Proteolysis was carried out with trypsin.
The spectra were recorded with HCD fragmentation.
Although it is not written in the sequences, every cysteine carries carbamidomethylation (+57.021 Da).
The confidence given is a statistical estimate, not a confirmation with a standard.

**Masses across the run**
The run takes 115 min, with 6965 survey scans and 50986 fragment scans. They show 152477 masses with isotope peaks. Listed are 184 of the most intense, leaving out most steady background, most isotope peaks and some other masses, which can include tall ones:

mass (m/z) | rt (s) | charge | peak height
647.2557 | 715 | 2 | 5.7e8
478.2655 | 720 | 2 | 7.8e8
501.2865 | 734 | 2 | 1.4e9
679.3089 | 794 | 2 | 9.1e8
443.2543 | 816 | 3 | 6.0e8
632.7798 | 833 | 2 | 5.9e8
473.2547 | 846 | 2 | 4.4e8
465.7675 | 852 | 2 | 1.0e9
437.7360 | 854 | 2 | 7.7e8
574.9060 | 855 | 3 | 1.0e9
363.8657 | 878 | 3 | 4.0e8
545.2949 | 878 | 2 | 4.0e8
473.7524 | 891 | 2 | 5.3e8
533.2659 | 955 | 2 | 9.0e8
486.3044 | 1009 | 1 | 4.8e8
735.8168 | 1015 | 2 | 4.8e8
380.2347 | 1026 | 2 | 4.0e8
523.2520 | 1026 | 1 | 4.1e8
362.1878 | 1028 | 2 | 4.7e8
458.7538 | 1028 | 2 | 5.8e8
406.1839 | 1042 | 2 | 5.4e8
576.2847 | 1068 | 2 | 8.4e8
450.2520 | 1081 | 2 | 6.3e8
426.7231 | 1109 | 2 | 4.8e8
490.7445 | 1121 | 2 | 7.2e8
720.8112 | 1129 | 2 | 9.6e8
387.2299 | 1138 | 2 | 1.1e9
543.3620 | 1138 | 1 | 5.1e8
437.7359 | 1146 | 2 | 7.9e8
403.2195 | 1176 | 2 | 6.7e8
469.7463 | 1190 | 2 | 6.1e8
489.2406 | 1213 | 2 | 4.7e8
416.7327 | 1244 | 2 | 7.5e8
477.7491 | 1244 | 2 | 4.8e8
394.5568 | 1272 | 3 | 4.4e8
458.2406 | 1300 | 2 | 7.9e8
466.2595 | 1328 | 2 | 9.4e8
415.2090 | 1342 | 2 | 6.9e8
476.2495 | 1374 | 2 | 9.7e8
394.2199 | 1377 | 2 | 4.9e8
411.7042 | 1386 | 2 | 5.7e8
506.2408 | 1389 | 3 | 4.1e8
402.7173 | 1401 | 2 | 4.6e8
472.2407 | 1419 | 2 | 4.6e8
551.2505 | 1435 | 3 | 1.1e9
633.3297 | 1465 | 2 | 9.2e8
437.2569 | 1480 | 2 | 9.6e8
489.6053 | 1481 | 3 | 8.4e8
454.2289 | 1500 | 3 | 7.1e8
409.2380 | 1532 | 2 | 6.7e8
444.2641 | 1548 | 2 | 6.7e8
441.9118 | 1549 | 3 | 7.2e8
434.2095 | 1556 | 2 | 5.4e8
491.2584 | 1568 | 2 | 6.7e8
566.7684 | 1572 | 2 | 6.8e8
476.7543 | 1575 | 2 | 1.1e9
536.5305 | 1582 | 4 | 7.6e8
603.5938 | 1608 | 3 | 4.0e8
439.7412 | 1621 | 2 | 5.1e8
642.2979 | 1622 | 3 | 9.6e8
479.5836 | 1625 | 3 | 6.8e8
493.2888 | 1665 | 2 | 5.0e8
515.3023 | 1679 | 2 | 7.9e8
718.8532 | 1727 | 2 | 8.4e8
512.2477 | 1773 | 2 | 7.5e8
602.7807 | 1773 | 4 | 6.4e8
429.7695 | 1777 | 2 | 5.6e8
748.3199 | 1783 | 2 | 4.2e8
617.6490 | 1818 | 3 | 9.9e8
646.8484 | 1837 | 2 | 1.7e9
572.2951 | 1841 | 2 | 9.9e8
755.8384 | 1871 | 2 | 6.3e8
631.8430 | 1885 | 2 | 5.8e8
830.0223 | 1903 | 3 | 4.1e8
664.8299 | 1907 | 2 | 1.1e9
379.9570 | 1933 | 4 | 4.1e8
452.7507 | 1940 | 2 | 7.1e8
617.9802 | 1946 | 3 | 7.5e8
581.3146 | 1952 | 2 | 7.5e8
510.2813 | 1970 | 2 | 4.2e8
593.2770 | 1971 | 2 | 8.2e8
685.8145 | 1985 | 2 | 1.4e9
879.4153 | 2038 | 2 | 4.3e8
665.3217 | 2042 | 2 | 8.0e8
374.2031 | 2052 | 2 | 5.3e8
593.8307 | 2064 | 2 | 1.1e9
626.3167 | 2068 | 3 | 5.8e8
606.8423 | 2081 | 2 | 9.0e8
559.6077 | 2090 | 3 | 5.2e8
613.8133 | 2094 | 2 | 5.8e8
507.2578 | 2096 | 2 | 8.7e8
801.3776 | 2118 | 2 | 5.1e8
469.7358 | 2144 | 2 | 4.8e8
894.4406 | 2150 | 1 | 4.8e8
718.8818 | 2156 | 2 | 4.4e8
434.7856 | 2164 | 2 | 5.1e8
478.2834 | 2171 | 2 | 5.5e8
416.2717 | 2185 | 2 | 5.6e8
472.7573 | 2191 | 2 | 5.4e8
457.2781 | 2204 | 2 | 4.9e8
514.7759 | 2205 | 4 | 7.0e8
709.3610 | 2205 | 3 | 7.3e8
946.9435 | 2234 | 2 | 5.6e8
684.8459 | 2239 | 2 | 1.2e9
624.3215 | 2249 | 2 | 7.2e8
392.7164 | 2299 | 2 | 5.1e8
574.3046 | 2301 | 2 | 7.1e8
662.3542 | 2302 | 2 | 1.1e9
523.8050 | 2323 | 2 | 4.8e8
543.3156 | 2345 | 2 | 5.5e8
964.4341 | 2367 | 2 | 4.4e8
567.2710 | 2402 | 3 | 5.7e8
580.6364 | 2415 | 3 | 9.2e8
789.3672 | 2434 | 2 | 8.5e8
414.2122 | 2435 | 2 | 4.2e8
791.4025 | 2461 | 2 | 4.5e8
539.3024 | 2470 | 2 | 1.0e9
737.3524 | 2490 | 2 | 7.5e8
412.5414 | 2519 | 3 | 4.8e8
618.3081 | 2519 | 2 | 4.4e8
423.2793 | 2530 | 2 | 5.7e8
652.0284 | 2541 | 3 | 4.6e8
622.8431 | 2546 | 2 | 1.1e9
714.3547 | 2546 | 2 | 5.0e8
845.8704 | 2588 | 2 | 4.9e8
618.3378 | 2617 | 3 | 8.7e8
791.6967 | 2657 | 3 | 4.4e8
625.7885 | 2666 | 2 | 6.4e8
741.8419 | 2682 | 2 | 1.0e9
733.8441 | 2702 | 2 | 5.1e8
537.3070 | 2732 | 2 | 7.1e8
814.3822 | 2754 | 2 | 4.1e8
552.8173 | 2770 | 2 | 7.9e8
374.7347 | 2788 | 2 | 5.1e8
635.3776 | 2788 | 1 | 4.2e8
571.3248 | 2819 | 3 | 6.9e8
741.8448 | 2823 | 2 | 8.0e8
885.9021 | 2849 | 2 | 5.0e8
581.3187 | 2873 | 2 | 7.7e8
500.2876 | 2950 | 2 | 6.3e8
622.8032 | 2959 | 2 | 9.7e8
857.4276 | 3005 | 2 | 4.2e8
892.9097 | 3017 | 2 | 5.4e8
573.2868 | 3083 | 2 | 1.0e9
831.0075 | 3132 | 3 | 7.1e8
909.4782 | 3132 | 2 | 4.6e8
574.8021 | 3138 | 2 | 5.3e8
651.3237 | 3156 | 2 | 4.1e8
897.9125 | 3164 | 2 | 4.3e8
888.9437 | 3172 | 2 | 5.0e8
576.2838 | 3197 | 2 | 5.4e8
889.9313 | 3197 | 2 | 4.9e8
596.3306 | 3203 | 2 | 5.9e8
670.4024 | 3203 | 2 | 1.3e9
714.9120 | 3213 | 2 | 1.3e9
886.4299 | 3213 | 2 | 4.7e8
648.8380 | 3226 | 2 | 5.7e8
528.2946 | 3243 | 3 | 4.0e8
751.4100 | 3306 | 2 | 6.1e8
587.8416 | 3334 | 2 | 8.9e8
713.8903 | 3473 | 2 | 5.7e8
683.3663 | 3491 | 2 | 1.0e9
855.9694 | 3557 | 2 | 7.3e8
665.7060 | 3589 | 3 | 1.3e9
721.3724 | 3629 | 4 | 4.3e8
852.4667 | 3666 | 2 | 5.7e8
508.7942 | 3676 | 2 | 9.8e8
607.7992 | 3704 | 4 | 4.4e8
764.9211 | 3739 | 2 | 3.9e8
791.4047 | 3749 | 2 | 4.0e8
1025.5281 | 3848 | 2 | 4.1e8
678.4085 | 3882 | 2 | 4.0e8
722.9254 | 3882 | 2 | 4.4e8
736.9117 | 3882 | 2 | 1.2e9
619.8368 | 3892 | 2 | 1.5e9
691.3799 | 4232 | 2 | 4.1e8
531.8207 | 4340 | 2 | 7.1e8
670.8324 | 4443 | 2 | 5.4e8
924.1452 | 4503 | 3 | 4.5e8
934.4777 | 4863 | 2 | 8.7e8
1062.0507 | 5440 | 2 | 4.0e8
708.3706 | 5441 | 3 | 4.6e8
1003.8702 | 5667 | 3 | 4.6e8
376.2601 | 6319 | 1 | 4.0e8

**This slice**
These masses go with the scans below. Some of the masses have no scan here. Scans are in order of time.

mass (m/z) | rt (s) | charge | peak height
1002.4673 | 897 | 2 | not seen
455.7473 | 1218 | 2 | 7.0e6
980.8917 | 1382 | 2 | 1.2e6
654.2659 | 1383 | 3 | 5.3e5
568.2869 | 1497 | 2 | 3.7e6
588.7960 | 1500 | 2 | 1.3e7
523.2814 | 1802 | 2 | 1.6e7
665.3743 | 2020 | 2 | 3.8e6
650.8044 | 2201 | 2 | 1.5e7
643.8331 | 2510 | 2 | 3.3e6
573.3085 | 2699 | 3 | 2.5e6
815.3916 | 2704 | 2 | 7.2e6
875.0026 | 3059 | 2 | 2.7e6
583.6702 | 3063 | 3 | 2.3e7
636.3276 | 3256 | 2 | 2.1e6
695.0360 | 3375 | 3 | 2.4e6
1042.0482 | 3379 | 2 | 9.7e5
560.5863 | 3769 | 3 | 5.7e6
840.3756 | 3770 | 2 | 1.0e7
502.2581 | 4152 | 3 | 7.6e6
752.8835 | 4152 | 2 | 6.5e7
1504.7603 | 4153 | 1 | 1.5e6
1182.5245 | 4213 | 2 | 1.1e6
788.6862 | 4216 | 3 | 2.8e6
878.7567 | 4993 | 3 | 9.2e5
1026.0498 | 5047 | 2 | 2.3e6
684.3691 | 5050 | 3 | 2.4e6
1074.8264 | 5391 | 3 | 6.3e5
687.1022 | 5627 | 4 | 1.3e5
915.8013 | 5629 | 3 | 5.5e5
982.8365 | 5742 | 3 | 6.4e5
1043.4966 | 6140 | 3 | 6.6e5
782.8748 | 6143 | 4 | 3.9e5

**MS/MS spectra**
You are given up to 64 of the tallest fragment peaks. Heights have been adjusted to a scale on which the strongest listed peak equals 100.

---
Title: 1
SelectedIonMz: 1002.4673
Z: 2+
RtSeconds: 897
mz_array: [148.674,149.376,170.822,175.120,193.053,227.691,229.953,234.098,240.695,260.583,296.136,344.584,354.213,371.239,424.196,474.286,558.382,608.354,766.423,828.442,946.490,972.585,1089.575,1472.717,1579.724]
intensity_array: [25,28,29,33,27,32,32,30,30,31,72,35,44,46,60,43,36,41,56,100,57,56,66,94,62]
Proposed sequence: TGHQCSMSTGKPTCVPVR isolated at M+1 90%
Annotated peaks:
828.442,y7
296.136,b3
1579.724,y14
424.196,b4
371.239,y3
354.213,y3-NH3
175.120,y1

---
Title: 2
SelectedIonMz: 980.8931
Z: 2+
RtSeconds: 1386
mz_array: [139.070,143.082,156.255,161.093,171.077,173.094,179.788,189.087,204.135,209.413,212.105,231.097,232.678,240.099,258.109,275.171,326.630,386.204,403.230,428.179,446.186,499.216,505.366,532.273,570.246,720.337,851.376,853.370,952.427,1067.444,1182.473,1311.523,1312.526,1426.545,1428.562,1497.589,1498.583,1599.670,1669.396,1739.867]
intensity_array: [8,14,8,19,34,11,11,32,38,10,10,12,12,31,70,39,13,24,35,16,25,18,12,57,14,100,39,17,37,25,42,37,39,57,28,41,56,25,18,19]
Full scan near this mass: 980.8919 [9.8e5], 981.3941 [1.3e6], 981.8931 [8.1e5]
Proposed sequence: STSSTADEDDTMGMEQAGK 99%
Annotated peaks:
720.337,y7
258.109,b3-H2O
1426.545,y13
532.273,y5
1498.583,y14 iso1
1182.473,y11
1497.589,y14
851.376,y8
275.171,y3
1312.526,y12 iso1
204.135,y2
952.427,y9
1311.523,y12
403.230,y4
171.077,b2-H2O
189.087,b2
446.186,b5-H2O
1067.444,y10
386.204,y4-NH3
161.093,a2
173.094,int. TA

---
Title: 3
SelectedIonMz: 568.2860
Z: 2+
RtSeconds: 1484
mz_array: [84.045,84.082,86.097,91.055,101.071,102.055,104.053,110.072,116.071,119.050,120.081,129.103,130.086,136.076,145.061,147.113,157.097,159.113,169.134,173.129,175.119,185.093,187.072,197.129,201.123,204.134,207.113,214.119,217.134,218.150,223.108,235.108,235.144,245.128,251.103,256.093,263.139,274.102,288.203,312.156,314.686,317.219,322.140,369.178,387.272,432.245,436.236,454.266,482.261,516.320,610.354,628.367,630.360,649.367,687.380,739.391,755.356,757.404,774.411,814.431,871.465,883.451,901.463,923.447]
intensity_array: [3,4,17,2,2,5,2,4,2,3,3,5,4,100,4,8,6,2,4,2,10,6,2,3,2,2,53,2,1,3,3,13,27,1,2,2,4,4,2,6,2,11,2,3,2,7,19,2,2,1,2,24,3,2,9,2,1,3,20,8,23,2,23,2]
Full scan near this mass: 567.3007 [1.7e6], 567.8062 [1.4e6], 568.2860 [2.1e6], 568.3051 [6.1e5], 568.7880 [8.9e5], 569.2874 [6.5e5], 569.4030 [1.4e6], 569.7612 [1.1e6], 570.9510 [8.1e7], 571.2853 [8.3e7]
Proposed sequence: AYSGEPVDGLK 99%
Annotated peaks:
136.076,immonium Y
207.113,a2
628.367,y6
901.463,y9
86.097,immonium L/I
235.108,b2
317.219,y3
814.431,y8
147.113,y1
432.245,y4
312.156,int. PVD
129.103,y1-H2O
102.055,immonium E
84.082,immonium K-NH3
130.086,y1-NH3
169.134,int. PV-CO
274.102,int. SGE
145.061,int. SG
84.045,immonium E-H2O
369.178,int. PVDG
197.129,int. PV
757.404,y7
223.108,int. YS-CO
187.072,int. GE
482.261,int. PVDGL
322.140,b3
314.686,y6^2
610.354,y6-H2O
883.451,y9-H2O
256.093,int. SGE-H2O
251.103,int. YS

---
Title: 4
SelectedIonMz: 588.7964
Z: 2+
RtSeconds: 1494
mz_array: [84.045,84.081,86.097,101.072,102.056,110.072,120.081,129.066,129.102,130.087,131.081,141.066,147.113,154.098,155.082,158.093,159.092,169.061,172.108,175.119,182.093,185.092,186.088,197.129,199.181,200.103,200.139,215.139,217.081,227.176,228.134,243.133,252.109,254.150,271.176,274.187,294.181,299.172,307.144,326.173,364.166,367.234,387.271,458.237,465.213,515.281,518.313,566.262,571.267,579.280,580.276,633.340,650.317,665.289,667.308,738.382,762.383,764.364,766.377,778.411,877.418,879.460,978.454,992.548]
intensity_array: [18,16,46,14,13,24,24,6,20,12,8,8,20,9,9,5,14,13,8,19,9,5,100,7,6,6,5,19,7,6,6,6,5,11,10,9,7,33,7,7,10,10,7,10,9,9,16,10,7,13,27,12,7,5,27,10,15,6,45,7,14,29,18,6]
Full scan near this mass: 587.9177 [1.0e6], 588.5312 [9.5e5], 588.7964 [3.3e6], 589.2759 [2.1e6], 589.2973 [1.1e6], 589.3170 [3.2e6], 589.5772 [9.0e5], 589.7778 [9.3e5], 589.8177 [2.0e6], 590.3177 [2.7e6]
Proposed sequence: FNHNLEQFK 99%
Annotated peaks:
86.097,immonium L/I
580.276,parent-NH3^2
120.081,immonium F
110.072,immonium H
147.113,y1
129.102,y1-H2O
84.045,immonium E-H2O
84.081,immonium K-NH3
101.072,immonium Q
102.056,immonium E
130.087,y1-NH3
458.237,y7^2
294.181,y2
778.411,y6
Probably co-isolated: ANIIVTTTGCK [z=2] - b2 186.088, b3 299.172, y2 307.144, y3 364.166, y4 465.213, y5 566.262, y6 667.308, y7 766.377, y8 879.460, y9 992.548

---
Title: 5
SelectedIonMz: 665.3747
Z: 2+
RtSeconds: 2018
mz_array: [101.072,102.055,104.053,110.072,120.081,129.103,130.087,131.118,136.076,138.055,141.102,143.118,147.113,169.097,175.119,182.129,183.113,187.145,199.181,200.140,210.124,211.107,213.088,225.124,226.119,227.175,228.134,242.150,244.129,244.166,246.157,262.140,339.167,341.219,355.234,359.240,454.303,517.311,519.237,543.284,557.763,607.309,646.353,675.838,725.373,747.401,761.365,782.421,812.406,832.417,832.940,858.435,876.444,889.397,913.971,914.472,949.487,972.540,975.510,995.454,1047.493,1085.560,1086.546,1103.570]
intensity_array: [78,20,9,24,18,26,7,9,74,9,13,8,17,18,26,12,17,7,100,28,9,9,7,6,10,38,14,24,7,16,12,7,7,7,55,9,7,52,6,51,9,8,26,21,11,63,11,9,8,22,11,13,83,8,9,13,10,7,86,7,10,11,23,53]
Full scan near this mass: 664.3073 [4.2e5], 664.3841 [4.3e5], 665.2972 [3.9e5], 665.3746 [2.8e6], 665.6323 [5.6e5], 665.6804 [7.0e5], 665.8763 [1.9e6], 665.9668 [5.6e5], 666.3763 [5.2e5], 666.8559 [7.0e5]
Proposed sequence: LIQVETEGTIAR 99%
Annotated peaks:
199.181,a2
975.510,y9
876.444,y8
101.072,immonium Q
747.401,y7
355.234,b3
1103.570,y10
517.311,y5
543.284,y10-H2O^2
227.175,b2
200.140,int. QV-CO
175.119,y1
646.353,y6
242.150,int. IQ
1086.546,y10-NH3
102.055,immonium E
228.134,int. QV
858.435,y8-H2O
246.157,y2
1085.560,y10-H2O
359.240,y3
341.219,int. IQV
454.303,b4

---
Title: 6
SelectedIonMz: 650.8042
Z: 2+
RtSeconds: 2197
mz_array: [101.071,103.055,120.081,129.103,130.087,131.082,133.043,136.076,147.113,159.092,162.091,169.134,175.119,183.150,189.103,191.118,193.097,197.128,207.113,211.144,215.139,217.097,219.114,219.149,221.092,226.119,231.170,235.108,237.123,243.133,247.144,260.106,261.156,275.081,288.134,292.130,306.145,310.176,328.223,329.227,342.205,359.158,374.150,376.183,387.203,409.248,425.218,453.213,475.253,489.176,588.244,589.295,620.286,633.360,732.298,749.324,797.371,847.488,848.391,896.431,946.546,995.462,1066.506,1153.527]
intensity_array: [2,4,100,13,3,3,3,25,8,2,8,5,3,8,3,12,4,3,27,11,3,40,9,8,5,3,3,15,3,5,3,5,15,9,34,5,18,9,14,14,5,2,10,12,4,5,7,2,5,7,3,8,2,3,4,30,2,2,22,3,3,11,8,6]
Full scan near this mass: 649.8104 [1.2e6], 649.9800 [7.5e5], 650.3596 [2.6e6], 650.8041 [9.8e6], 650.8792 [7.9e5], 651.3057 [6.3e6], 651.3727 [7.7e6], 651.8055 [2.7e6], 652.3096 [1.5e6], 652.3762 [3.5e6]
Proposed sequence: FSAFVCNVDNK 99%
Annotated peaks:
120.081,immonium F
217.097,b2-H2O
288.134,b3-H2O
749.324,y6
207.113,a2
848.391,y7
306.145,b3
235.108,b2
261.156,y2
129.103,y1-H2O
376.183,y3
191.118,int. AF-CO
995.462,y8
374.150,int. VCN
219.114,int. AF
275.081,int. CN
147.113,y1
589.295,y5
1066.506,y9
219.149,int. FV-CO
489.176,int. CNVD
425.218,a4
1153.527,y10
475.253,y4
260.106,int. VC
732.298,y6-NH3
130.087,y1-NH3
133.043,immonium C(cam)
247.144,int. FV
453.213,b4
359.158,y3-NH3

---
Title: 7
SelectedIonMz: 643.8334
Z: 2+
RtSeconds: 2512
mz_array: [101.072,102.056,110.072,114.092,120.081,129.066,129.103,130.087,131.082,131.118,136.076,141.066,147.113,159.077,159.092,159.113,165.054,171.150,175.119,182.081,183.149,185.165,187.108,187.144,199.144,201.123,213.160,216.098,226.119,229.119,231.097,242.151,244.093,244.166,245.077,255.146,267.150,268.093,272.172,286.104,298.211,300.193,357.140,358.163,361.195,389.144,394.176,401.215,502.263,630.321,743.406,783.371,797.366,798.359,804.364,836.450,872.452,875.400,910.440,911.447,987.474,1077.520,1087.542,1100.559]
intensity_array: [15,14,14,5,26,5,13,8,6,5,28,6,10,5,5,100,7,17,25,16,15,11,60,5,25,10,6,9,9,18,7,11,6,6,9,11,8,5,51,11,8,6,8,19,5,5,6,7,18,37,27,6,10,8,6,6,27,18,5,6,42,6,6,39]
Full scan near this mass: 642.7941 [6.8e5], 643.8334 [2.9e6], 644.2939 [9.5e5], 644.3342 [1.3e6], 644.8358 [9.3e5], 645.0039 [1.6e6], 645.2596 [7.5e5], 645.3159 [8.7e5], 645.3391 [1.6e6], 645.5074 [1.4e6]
Proposed sequence: SVLDEIQTEPR 99%
Annotated peaks:
159.113,a2
187.108,b2
272.172,y2
987.474,y8
1100.559,y9
630.321,y5
872.452,y7
743.406,y6
175.119,y1
358.163,int. LDE
229.119,int. LD
502.263,y4
101.072,immonium Q
102.056,immonium E
242.151,int. IQ
255.146,y2-NH3
185.165,int. VL-CO
201.123,int. LD-CO
245.077,int. DE
231.097,int. TE
401.215,y3
213.160,int. VL
300.193,b3

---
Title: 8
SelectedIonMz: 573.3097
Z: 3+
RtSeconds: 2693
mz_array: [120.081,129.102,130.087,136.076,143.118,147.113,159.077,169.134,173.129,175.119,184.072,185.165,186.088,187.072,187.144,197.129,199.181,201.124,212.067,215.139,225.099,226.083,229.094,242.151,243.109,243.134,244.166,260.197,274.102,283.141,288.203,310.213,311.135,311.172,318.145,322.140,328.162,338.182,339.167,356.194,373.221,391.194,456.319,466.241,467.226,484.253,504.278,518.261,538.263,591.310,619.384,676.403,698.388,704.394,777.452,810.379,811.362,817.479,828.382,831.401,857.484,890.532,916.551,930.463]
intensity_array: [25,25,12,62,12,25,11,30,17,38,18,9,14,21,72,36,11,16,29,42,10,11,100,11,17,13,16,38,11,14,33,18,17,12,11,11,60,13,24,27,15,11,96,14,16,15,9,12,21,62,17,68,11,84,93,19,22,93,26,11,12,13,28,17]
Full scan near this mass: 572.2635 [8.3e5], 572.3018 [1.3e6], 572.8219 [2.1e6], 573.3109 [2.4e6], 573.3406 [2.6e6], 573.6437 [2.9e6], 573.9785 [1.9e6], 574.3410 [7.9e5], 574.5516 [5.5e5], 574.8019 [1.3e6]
Proposed sequence: QNLQASGEITGYPVLK 99%
Annotated peaks:
456.319,y4
777.452,y7
676.403,y6
136.076,immonium Y
260.197,y2
356.194,b3
828.382,b8
129.102,y1-H2O
147.113,y1
339.167,b3-NH3
811.362,b8-NH3
538.263,b5-NH3
810.379,b8-H2O
310.213,int. PVL
243.109,b2
619.384,y5
467.226,b4-NH3
484.253,b4
466.241,b4-H2O
890.532,y8
338.182,b3-H2O
130.087,y1-NH3
274.102,int. SGE
322.140,int. TGY
318.145,int. GYP
226.083,b2-NH3
225.099,b2-H2O

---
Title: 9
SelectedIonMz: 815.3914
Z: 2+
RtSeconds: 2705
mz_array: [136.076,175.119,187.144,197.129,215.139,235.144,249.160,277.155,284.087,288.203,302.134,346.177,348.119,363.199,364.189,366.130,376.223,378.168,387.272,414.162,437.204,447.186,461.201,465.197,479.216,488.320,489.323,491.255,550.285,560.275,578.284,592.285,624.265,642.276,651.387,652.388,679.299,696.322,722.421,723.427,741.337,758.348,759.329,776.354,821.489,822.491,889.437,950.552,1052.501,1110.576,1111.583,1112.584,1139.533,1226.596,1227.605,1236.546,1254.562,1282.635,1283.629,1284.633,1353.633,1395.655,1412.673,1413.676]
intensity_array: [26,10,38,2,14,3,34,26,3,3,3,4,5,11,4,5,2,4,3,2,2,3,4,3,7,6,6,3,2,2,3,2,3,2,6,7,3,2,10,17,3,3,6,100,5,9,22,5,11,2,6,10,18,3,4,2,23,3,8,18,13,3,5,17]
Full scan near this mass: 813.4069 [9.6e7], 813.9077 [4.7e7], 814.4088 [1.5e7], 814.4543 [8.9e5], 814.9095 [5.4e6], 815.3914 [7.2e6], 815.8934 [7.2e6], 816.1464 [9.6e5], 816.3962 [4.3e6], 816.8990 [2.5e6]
Proposed sequence: LYVDSYIPSNDTSR 99%
Annotated peaks:
776.354,y7
249.160,a2
136.076,immonium Y
277.155,b2
1254.562,y11
889.437,y8
1139.533,y10
1353.633,y12
1052.501,y9
363.199,y3
175.119,y1
479.216,int. DSYI
759.329,y7-NH3
366.130,int. DSY
348.119,int. DSY-H2O
364.189,int. SYI
461.201,y4-NH3
346.177,int. SYI-H2O
378.168,int. YVD
465.197,int. YVDS
758.348,y7-H2O
491.255,b4
302.134,int. VDS
578.284,b5
679.299,y6
1236.546,y11-H2O
414.162,int. PSND
560.275,b5-H2O
376.223,b3
550.285,a5

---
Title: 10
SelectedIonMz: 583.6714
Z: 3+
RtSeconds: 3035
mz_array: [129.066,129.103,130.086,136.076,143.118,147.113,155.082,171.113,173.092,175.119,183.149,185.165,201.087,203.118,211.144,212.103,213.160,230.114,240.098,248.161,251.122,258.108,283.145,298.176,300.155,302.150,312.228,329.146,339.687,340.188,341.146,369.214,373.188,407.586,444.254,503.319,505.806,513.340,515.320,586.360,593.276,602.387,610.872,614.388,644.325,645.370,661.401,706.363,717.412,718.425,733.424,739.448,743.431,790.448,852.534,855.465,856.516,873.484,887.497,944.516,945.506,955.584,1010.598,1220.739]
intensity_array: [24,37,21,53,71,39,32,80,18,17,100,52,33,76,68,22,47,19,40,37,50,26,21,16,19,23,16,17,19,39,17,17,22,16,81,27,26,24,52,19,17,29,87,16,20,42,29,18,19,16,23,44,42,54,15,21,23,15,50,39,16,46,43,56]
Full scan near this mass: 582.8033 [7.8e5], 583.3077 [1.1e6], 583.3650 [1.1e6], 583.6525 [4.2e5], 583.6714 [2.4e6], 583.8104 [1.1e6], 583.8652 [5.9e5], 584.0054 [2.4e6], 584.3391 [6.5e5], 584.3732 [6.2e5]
Proposed sequence: VAEQTPLSALHVAALTK 99%
Annotated peaks:
610.872,y12^2
171.113,b2
143.118,a2
1220.739,y12
739.448,y7
1010.598,y10
147.113,y1
129.103,y1-H2O
248.161,y2
602.387,y6
661.401,y13^2
503.319,y5
505.806,y10^2
130.086,y1-NH3
300.155,b3
329.146,int. AEQ
369.214,int. PLSA
298.176,int. PLS
852.534,y8

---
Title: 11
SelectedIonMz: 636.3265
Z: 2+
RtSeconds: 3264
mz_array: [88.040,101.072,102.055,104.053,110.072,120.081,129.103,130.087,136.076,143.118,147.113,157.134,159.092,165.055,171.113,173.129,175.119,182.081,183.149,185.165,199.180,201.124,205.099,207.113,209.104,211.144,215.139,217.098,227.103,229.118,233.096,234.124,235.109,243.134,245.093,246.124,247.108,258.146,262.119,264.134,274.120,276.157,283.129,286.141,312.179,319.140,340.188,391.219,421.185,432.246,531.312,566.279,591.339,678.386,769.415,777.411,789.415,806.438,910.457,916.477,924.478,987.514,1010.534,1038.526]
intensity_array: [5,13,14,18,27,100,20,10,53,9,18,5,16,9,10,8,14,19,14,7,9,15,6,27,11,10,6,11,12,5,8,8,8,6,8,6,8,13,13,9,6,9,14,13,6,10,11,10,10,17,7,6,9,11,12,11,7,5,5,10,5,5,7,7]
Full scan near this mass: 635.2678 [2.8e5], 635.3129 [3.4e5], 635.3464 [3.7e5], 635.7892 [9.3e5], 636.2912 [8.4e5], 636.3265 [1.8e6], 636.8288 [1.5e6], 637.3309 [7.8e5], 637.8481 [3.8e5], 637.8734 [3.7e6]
Proposed sequence: FNGFQFVGVEK 99%
Annotated peaks:
120.081,immonium F
129.103,y1-H2O
147.113,y1
432.246,y4
102.055,immonium E
262.119,b2
101.072,immonium Q
258.146,y2-H2O
286.141,int. GVE
678.386,y6
130.087,y1-NH3
319.140,b3
276.157,y2
245.093,b2-NH3
234.124,a2
789.415,y7-NH3
1010.534,y9
531.312,y5
806.438,y7

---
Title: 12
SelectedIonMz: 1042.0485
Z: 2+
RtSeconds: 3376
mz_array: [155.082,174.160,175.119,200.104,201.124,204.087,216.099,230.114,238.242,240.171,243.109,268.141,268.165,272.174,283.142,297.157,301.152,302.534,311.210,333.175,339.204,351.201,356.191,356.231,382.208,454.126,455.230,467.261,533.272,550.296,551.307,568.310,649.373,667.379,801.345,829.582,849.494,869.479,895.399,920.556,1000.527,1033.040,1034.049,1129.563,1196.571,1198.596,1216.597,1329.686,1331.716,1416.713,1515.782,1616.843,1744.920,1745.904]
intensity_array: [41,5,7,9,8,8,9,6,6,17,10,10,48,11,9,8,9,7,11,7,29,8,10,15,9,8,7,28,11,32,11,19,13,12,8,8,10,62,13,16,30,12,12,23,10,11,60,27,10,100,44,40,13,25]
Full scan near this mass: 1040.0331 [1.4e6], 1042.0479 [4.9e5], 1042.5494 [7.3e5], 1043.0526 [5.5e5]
Proposed sequence: PGIAQTVSLSEMPAQSLTPR 99%
Annotated peaks:
1416.713,y13
869.479,y8
1216.597,y11
268.165,b3
1515.782,y14
155.082,b2
1616.843,y15
550.296,b6-H2O
1000.527,y9
339.204,b4
467.261,b5
1329.686,y12
1129.563,y10
568.310,b6
240.171,a3
649.373,b7-H2O
667.379,b7
1033.040,parent-H2O^2
311.210,a4
1198.596,y11-H2O
272.174,y2
356.191,y3-NH3
849.494,b9-H2O
216.099,int. QS
301.152,int. AQT
283.142,int. AQT-H2O
200.104,int. AQ
201.124,int. TV
297.157,int. PAQ
175.119,y1
230.114,int. QT

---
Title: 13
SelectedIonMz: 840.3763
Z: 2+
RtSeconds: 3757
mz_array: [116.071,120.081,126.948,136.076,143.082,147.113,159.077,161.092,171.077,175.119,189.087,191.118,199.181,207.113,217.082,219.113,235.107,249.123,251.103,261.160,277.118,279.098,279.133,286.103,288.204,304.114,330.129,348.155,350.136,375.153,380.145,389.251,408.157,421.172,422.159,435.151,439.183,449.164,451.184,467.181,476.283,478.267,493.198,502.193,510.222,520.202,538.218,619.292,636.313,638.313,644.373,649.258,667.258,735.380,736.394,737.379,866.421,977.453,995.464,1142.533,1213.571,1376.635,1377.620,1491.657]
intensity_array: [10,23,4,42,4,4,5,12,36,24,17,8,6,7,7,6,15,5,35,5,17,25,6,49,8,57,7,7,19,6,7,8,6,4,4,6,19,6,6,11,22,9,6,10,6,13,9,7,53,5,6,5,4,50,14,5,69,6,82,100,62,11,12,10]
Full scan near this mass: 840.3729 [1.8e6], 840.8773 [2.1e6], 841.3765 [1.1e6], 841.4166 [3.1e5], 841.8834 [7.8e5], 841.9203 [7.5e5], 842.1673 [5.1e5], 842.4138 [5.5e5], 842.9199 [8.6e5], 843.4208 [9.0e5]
Proposed sequence: STDYAFEMVCSTLR 99%
Annotated peaks:
1142.533,y9
995.464,y8
866.421,y7
1213.571,y10
304.114,b3
636.313,y5
735.380,y6
286.103,b3-H2O
136.076,immonium Y
171.077,b2-H2O
251.103,int. DY-CO
279.098,int. DY
175.119,y1
120.081,immonium F
476.283,y4
350.136,int. DYA
439.183,a4
189.087,b2
277.118,int. FE
235.107,int. YA
520.202,b5-H2O
161.092,a2
1376.635,y11
467.181,b4
1491.657,y12
538.218,b5
288.204,y2
389.251,y3
191.118,int. AF-CO
619.292,y5-NH3
207.113,int. YA-CO
348.155,int. AFE
380.145,int. TDY
217.082,int. TD
219.113,int. AF
449.164,b4-H2O
408.157,int. FEM
510.222,a5
977.453,y8-H2O
451.184,int. TDYA
249.123,int. FE-CO

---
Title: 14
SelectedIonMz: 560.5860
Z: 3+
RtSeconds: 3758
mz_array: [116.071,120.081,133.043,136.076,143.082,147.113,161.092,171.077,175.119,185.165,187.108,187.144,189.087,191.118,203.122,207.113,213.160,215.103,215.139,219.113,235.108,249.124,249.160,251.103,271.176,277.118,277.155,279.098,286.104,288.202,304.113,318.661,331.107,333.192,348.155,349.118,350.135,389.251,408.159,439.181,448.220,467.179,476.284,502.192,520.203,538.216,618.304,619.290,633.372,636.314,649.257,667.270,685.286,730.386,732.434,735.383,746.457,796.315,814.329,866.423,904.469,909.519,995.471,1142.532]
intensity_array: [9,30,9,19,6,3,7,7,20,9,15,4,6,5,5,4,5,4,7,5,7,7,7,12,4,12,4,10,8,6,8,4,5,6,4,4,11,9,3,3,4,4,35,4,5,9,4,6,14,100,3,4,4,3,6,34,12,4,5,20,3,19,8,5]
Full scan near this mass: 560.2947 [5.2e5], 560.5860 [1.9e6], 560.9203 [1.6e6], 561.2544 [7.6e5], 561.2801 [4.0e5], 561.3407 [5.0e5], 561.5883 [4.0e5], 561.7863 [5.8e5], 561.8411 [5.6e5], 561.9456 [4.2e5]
The same neutral mass as scan 13, at another charge and at about the same time. The peaks in common include scan 13's y2, y3, y4, y5, y6, y7, y8 and y9.
Proposed sequence: STDYAFEMVCSTLR 99%
Annotated peaks:
636.314,y5
476.284,y4
735.383,y6
120.081,immonium F
866.423,y7
175.119,y1
136.076,immonium Y
277.118,int. FE
251.103,int. DY-CO
350.135,int. DYA
279.098,int. DY
133.043,immonium C(cam)
538.216,b5
389.251,y3
286.104,b3-H2O
304.113,b3
995.471,y8
215.139,int. TL
235.108,int. YA
171.077,b2-H2O
161.092,a2
249.124,int. FE-CO
619.290,y5-NH3
288.202,y2
189.087,b2
191.118,int. AF-CO
814.329,b7
331.107,int. CST-H2O
1142.532,y9
219.113,int. AF
520.203,b5-H2O
318.661,y5^2
187.144,int. TL-CO
618.304,y5-H2O
207.113,int. YA-CO
796.315,b7-H2O
685.286,b6
667.270,b6-H2O
348.155,int. AFE
349.118,int. CST
271.176,y2-NH3
467.179,b4
408.159,int. FEM
439.181,a4

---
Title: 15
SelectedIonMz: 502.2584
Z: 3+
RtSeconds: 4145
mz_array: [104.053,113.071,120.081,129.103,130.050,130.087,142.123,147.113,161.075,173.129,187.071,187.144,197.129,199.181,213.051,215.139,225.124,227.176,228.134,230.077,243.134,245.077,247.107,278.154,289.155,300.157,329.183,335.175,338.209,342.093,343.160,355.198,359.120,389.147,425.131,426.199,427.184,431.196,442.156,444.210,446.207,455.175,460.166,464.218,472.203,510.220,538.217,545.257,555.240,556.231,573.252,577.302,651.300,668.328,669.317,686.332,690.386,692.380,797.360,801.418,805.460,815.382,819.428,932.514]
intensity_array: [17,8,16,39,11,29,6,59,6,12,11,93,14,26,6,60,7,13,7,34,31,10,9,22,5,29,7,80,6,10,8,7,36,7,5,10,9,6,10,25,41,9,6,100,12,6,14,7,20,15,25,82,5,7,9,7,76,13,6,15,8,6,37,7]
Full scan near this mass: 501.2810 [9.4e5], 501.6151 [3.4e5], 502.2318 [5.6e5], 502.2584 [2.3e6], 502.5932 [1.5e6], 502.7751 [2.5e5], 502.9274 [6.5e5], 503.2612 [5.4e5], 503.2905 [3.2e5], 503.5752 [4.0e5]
Proposed sequence: TLNDELELIEGMK 90%; or TLNDELEIIEGMK 5%
Annotated peaks (best match):
464.218,y4
187.144,a2
577.302,y5
335.175,y3
690.386,y6
215.139,b2
147.113,y1
446.207,y4-H2O
129.103,y1-H2O
819.428,y7
359.120,int. NDE
230.077,int. ND
243.134,int. EL
130.087,y1-NH3
300.157,int. IEG
199.181,int. LI-CO
573.252,b5
444.210,b4
278.154,y2
555.240,b5-H2O
104.053,immonium M
556.231,b5-NH3
801.418,y7-H2O
197.129,b2-H2O
227.176,int. LI
472.203,int. LNDE
187.071,int. EG
245.077,int. DE
426.199,b4-H2O
427.184,b4-NH3
669.317,b6-NH3
343.160,int. LND
668.328,b6-H2O
329.183,b3
686.332,b6
545.257,a5
228.134,int. LN
225.124,int. EL-H2O
932.514,y8
815.382,b7
431.196,int. IEGM
289.155,y5^2

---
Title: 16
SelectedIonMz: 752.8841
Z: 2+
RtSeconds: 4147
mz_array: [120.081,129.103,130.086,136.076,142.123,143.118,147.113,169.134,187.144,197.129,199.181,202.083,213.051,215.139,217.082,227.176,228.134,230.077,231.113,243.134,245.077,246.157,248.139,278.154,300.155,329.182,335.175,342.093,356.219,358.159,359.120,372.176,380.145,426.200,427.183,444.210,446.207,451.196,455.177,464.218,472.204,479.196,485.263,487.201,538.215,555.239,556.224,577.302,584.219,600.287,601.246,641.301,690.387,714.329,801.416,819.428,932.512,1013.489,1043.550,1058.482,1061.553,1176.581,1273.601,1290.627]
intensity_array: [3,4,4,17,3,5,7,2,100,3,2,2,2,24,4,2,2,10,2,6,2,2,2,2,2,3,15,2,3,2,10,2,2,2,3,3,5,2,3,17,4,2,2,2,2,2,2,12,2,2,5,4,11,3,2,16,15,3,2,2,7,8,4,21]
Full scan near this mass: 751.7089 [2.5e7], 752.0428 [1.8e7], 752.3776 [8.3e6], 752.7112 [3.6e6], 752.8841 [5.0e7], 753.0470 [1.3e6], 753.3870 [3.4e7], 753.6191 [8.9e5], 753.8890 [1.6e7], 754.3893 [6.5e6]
Same neutral mass as scan 15, in a different charge state and at about the same time. Recurring here: that scan's y1, y2, y3, y4, y5, y6, y7 and y8.
Proposed sequence: TLNDELELIEGMK 90%; or TLNDELEIIEGMK 5%
Annotated peaks (best match):
187.144,a2
215.139,b2
1290.627,y11
464.218,y4
819.428,y7
335.175,y3
932.512,y8
577.302,y5
690.387,y6
230.077,int. ND
359.120,int. NDE
1176.581,y10
1061.553,y9
147.113,y1
243.134,int. EL
446.207,y4-H2O
1273.601,y11-NH3
130.086,y1-NH3
472.204,int. LNDE
129.103,y1-H2O
217.082,int. DE-CO
356.219,int. LEL
444.210,b4
427.183,b4-NH3
329.182,b3
197.129,b2-H2O
202.083,int. ND-CO
278.154,y2
199.181,int. LI-CO
245.077,int. DE
487.201,int. DELE
372.176,int. ELE
227.176,int. LI
228.134,int. LN
801.416,y7-H2O
1043.550,y9-H2O
300.155,int. IEG
358.159,int. DEL
555.239,b5-H2O
556.224,b5-NH3
485.263,int. ELEL
426.200,b4-H2O

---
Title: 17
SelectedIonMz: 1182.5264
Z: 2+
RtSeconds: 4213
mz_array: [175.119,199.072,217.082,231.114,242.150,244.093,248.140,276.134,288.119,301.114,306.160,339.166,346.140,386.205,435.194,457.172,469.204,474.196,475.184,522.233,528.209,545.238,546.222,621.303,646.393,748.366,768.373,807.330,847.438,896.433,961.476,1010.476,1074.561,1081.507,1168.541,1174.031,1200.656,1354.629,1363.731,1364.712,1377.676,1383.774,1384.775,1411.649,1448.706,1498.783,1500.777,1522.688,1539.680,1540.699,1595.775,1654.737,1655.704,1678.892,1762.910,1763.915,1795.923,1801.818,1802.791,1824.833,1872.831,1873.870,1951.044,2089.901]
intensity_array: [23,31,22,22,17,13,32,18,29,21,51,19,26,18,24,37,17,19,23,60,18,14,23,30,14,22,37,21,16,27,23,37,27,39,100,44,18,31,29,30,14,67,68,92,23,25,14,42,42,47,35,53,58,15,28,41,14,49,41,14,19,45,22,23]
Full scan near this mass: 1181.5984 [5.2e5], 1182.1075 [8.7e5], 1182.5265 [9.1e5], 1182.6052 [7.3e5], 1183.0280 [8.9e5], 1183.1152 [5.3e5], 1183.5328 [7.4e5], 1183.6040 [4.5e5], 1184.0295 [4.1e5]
Proposed sequence: QFSEAFDQGWSANQFVSEMR 99%
Annotated peaks:
1168.541,y10
1411.649,y12
522.233,y4
1654.737,y14
306.160,y2
1801.818,y15
1174.031,parent-NH3^2
1522.688,y13-NH3
1539.680,y13
1081.507,y9
1010.476,y8
768.373,y6
248.140,a2
1354.629,y11
199.072,int. SE-H2O
621.303,y5
288.119,int. SEA
896.433,y7
346.140,b3-NH3
435.194,y3
546.222,b5-NH3
175.119,y1
475.184,b4-NH3
217.082,int. SE
301.114,int. DQG
807.330,b7-H2O
1872.831,y16
474.196,b4-H2O
276.134,b2
1824.833,b16-H2O
545.238,b5-H2O
244.093,int. DQ

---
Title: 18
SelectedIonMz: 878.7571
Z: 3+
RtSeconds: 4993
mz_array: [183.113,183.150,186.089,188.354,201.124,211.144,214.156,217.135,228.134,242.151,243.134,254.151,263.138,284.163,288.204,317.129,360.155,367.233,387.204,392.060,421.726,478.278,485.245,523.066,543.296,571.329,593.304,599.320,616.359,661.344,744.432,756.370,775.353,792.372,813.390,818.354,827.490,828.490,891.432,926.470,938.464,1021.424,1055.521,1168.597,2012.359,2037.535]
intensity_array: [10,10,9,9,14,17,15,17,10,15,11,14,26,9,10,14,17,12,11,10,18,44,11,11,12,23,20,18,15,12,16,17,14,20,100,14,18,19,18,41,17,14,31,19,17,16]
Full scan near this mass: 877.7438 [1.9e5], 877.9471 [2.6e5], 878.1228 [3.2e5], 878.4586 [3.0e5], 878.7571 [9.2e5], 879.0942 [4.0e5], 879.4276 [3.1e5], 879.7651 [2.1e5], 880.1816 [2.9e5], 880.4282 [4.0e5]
Proposed sequence: MNAYAQIVPFDSELEIGYDGVFR 90%
Annotated peaks:
813.390,y7
478.278,y4
926.470,y8
1055.521,y9
792.372,b7
593.304,y5
1168.597,y10
891.432,b8
756.370,y6
360.155,int. PFD
242.151,int. QI
214.156,int. QI-CO
317.129,b3
775.353,b7-NH3
243.134,int. EL
186.089,int. NA

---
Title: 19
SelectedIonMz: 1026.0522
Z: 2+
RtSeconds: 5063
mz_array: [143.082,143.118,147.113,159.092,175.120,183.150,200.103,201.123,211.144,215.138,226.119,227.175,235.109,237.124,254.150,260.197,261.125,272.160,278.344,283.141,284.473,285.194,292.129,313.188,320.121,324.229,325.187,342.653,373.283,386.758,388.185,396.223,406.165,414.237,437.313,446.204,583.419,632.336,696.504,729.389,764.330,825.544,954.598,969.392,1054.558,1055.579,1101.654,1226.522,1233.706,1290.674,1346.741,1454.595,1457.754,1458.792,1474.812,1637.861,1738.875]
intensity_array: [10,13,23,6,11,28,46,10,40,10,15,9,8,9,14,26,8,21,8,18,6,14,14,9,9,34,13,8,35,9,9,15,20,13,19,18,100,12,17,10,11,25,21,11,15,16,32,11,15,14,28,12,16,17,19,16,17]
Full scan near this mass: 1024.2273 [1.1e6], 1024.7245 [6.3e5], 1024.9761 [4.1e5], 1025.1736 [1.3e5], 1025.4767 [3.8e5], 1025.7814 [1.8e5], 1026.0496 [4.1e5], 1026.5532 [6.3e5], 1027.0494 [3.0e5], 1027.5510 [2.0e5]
Proposed sequence: AAGLTYQNMFEELPIIIK 99%
Annotated peaks:
583.419,y5
200.103,b3
211.144,int. LP
373.283,y3
324.229,int. LPI
1101.654,y9
1346.741,y11
183.150,int. LP-CO
260.197,y2
825.544,y7
147.113,y1
954.598,y8
272.160,int. GLT
406.165,int. FEE
1474.812,y12
437.313,int. LPII
696.504,y6
1637.861,y13
396.223,b5-H2O
292.129,int. YQ
254.150,int. GLT-H2O
285.194,a4
414.237,b5
143.082,b2
729.389,y12-NH3^2
215.138,int. LT
313.188,b4
227.175,int. II

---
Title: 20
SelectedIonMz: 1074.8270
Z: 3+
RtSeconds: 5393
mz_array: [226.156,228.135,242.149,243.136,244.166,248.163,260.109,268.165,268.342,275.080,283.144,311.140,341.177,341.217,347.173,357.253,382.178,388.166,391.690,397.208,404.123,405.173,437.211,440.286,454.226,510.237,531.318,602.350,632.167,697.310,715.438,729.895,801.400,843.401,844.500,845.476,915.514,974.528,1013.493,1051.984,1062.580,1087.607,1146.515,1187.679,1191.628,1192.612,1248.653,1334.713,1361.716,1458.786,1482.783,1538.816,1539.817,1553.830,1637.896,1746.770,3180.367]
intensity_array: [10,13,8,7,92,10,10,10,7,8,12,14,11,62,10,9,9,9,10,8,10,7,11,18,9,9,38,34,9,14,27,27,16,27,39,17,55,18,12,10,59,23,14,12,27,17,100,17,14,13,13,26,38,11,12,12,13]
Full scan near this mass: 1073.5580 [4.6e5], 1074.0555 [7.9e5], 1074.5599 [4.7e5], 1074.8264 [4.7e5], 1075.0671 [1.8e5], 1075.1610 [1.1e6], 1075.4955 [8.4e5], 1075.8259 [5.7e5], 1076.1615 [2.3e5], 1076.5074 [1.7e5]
Proposed sequence: VLQVCNETSDEDDSDGPLGEFAELASSLPK 99%
Annotated peaks:
1248.653,y12
244.166,y2
341.217,b3
1062.580,y10
915.514,y9
531.318,y5
602.350,y6
715.438,y7
843.401,b7
729.895,y14^2
1191.628,y11
440.286,b4
1361.716,y13
1146.515,b10
228.135,int. QV
1458.786,y14
226.156,y2-H2O
268.165,int. GPL
404.123,int. CNE
388.166,int. QVC
357.253,y3
275.080,int. CN
397.208,int. PLGE
242.149,int. LQ
243.136,int. EL

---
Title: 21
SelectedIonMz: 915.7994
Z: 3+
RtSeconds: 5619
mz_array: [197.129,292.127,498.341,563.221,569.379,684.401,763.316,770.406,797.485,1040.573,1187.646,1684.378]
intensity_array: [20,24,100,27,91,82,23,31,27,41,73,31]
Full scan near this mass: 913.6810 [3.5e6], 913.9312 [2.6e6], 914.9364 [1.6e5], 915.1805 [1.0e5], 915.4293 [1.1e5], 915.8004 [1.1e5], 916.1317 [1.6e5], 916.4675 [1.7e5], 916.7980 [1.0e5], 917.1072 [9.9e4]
Proposed sequence: AGIGSEIAAQVMESDVFDQLDAPLLR 90%
Annotated peaks:
498.341,y4
569.379,y5
684.401,y6
1187.646,y10
1040.573,y9
770.406,b9
797.485,y7

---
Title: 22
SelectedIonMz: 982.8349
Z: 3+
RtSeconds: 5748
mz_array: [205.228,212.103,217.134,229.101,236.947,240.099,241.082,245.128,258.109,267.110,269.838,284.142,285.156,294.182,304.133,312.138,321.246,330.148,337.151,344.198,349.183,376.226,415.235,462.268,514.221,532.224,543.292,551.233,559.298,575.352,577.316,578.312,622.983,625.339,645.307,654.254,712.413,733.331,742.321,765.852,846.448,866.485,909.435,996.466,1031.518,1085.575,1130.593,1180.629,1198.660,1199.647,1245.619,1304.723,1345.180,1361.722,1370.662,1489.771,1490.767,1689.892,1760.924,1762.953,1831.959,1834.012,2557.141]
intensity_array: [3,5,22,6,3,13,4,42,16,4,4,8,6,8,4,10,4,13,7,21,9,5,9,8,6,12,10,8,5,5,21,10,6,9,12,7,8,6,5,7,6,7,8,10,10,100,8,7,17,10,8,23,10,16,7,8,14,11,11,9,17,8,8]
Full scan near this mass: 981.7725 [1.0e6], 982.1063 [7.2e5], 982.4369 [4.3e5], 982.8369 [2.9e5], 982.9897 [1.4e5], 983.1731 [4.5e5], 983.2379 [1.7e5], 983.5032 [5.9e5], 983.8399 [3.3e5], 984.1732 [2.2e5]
Proposed sequence: EQPMTMAINVAASLQYIPFEHILSSR 99%
Annotated peaks:
1085.575,y9
245.128,y2-NH3
1198.660,y10
1831.959,y16
1361.722,y11
258.109,b2
1490.767,y12 iso1
330.148,int. PMT
240.099,b2-H2O
645.307,int. PMTMAI
532.224,int. PMTMA
1760.924,y15
1689.892,y14
312.138,int. PMT-H2O
543.292,y9^2
349.183,y3
712.413,y6
462.268,y4
1489.771,y12
1180.629,y21^2
337.151,b3-H2O
229.101,int. PM
285.156,int. NVA
575.352,y5
241.082,b2-NH3
304.133,int. TMA
267.110,int. EH

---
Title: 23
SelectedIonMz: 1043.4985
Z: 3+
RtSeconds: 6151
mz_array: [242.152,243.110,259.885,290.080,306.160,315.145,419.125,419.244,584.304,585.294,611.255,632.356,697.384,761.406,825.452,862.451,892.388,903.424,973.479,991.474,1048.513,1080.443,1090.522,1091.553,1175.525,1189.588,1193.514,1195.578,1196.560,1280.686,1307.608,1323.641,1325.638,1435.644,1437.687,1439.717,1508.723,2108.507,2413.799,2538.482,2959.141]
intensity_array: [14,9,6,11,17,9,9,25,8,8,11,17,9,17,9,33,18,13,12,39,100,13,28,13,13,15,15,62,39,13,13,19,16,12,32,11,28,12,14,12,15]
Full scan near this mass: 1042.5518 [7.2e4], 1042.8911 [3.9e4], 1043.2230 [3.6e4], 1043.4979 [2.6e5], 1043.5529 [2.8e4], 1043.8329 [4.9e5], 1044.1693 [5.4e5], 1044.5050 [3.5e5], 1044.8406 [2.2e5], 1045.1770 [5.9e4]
Proposed sequence: GFSTDTQLDDIIQWANQFGETENVLMR 99%
Annotated peaks:
1048.513,y9
1195.578,y10
991.474,y8
862.451,y7
1437.687,y12
1508.723,y13
419.244,y3
1323.641,y11
761.406,y6
306.160,y2
632.356,y5
242.152,int. QL
1175.525,b11-H2O
1080.443,b10
903.424,y15-NH3^2
973.479,y8-H2O
243.110,int. NQ
315.145,int. QW

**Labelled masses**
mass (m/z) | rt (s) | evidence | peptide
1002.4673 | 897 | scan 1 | TGHQCSMSTGKPTCVPVR isolated at M+1
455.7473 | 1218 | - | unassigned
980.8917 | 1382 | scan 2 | STSSTADEDDTMGMEQAGK
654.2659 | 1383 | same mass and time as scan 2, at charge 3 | STSSTADEDDTMGMEQAGK
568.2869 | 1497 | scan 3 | AYSGEPVDGLK
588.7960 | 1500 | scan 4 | FNHNLEQFK
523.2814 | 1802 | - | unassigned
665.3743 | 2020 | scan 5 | LIQVETEGTIAR
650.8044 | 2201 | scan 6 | FSAFVCNVDNK
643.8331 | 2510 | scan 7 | SVLDEIQTEPR
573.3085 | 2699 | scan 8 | QNLQASGEITGYPVLK
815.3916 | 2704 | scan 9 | LYVDSYIPSNDTSR
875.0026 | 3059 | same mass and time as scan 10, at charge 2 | VAEQTPLSALHVAALTK
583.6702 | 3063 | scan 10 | VAEQTPLSALHVAALTK
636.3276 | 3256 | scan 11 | FNGFQFVGVEK
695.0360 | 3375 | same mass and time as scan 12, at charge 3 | PGIAQTVSLSEMPAQSLTPR
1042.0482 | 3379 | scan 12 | PGIAQTVSLSEMPAQSLTPR
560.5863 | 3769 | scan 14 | STDYAFEMVCSTLR
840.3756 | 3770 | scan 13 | STDYAFEMVCSTLR
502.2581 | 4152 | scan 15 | TLNDELELIEGMK
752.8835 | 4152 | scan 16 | TLNDELELIEGMK
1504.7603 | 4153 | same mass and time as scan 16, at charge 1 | TLNDELELIEGMK
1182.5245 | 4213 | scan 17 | QFSEAFDQGWSANQFVSEMR
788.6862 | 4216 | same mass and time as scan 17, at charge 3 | QFSEAFDQGWSANQFVSEMR
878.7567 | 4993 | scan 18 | MNAYAQIVPFDSELEIGYDGVFR
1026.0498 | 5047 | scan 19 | AAGLTYQNMFEELPIIIK
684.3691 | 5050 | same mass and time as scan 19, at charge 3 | AAGLTYQNMFEELPIIIK
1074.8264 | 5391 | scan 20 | VLQVCNETSDEDDSDGPLGEFAELASSLPK
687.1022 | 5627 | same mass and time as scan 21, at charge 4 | AGIGSEIAAQVMESDVFDQLDAPLLR
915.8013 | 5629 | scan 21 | AGIGSEIAAQVMESDVFDQLDAPLLR
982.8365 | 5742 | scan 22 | EQPMTMAINVAASLQYIPFEHILSSR
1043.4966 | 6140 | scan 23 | GFSTDTQLDDIIQWANQFGETENVLMR
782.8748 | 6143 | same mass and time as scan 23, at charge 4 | GFSTDTQLDDIIQWANQFGETENVLMR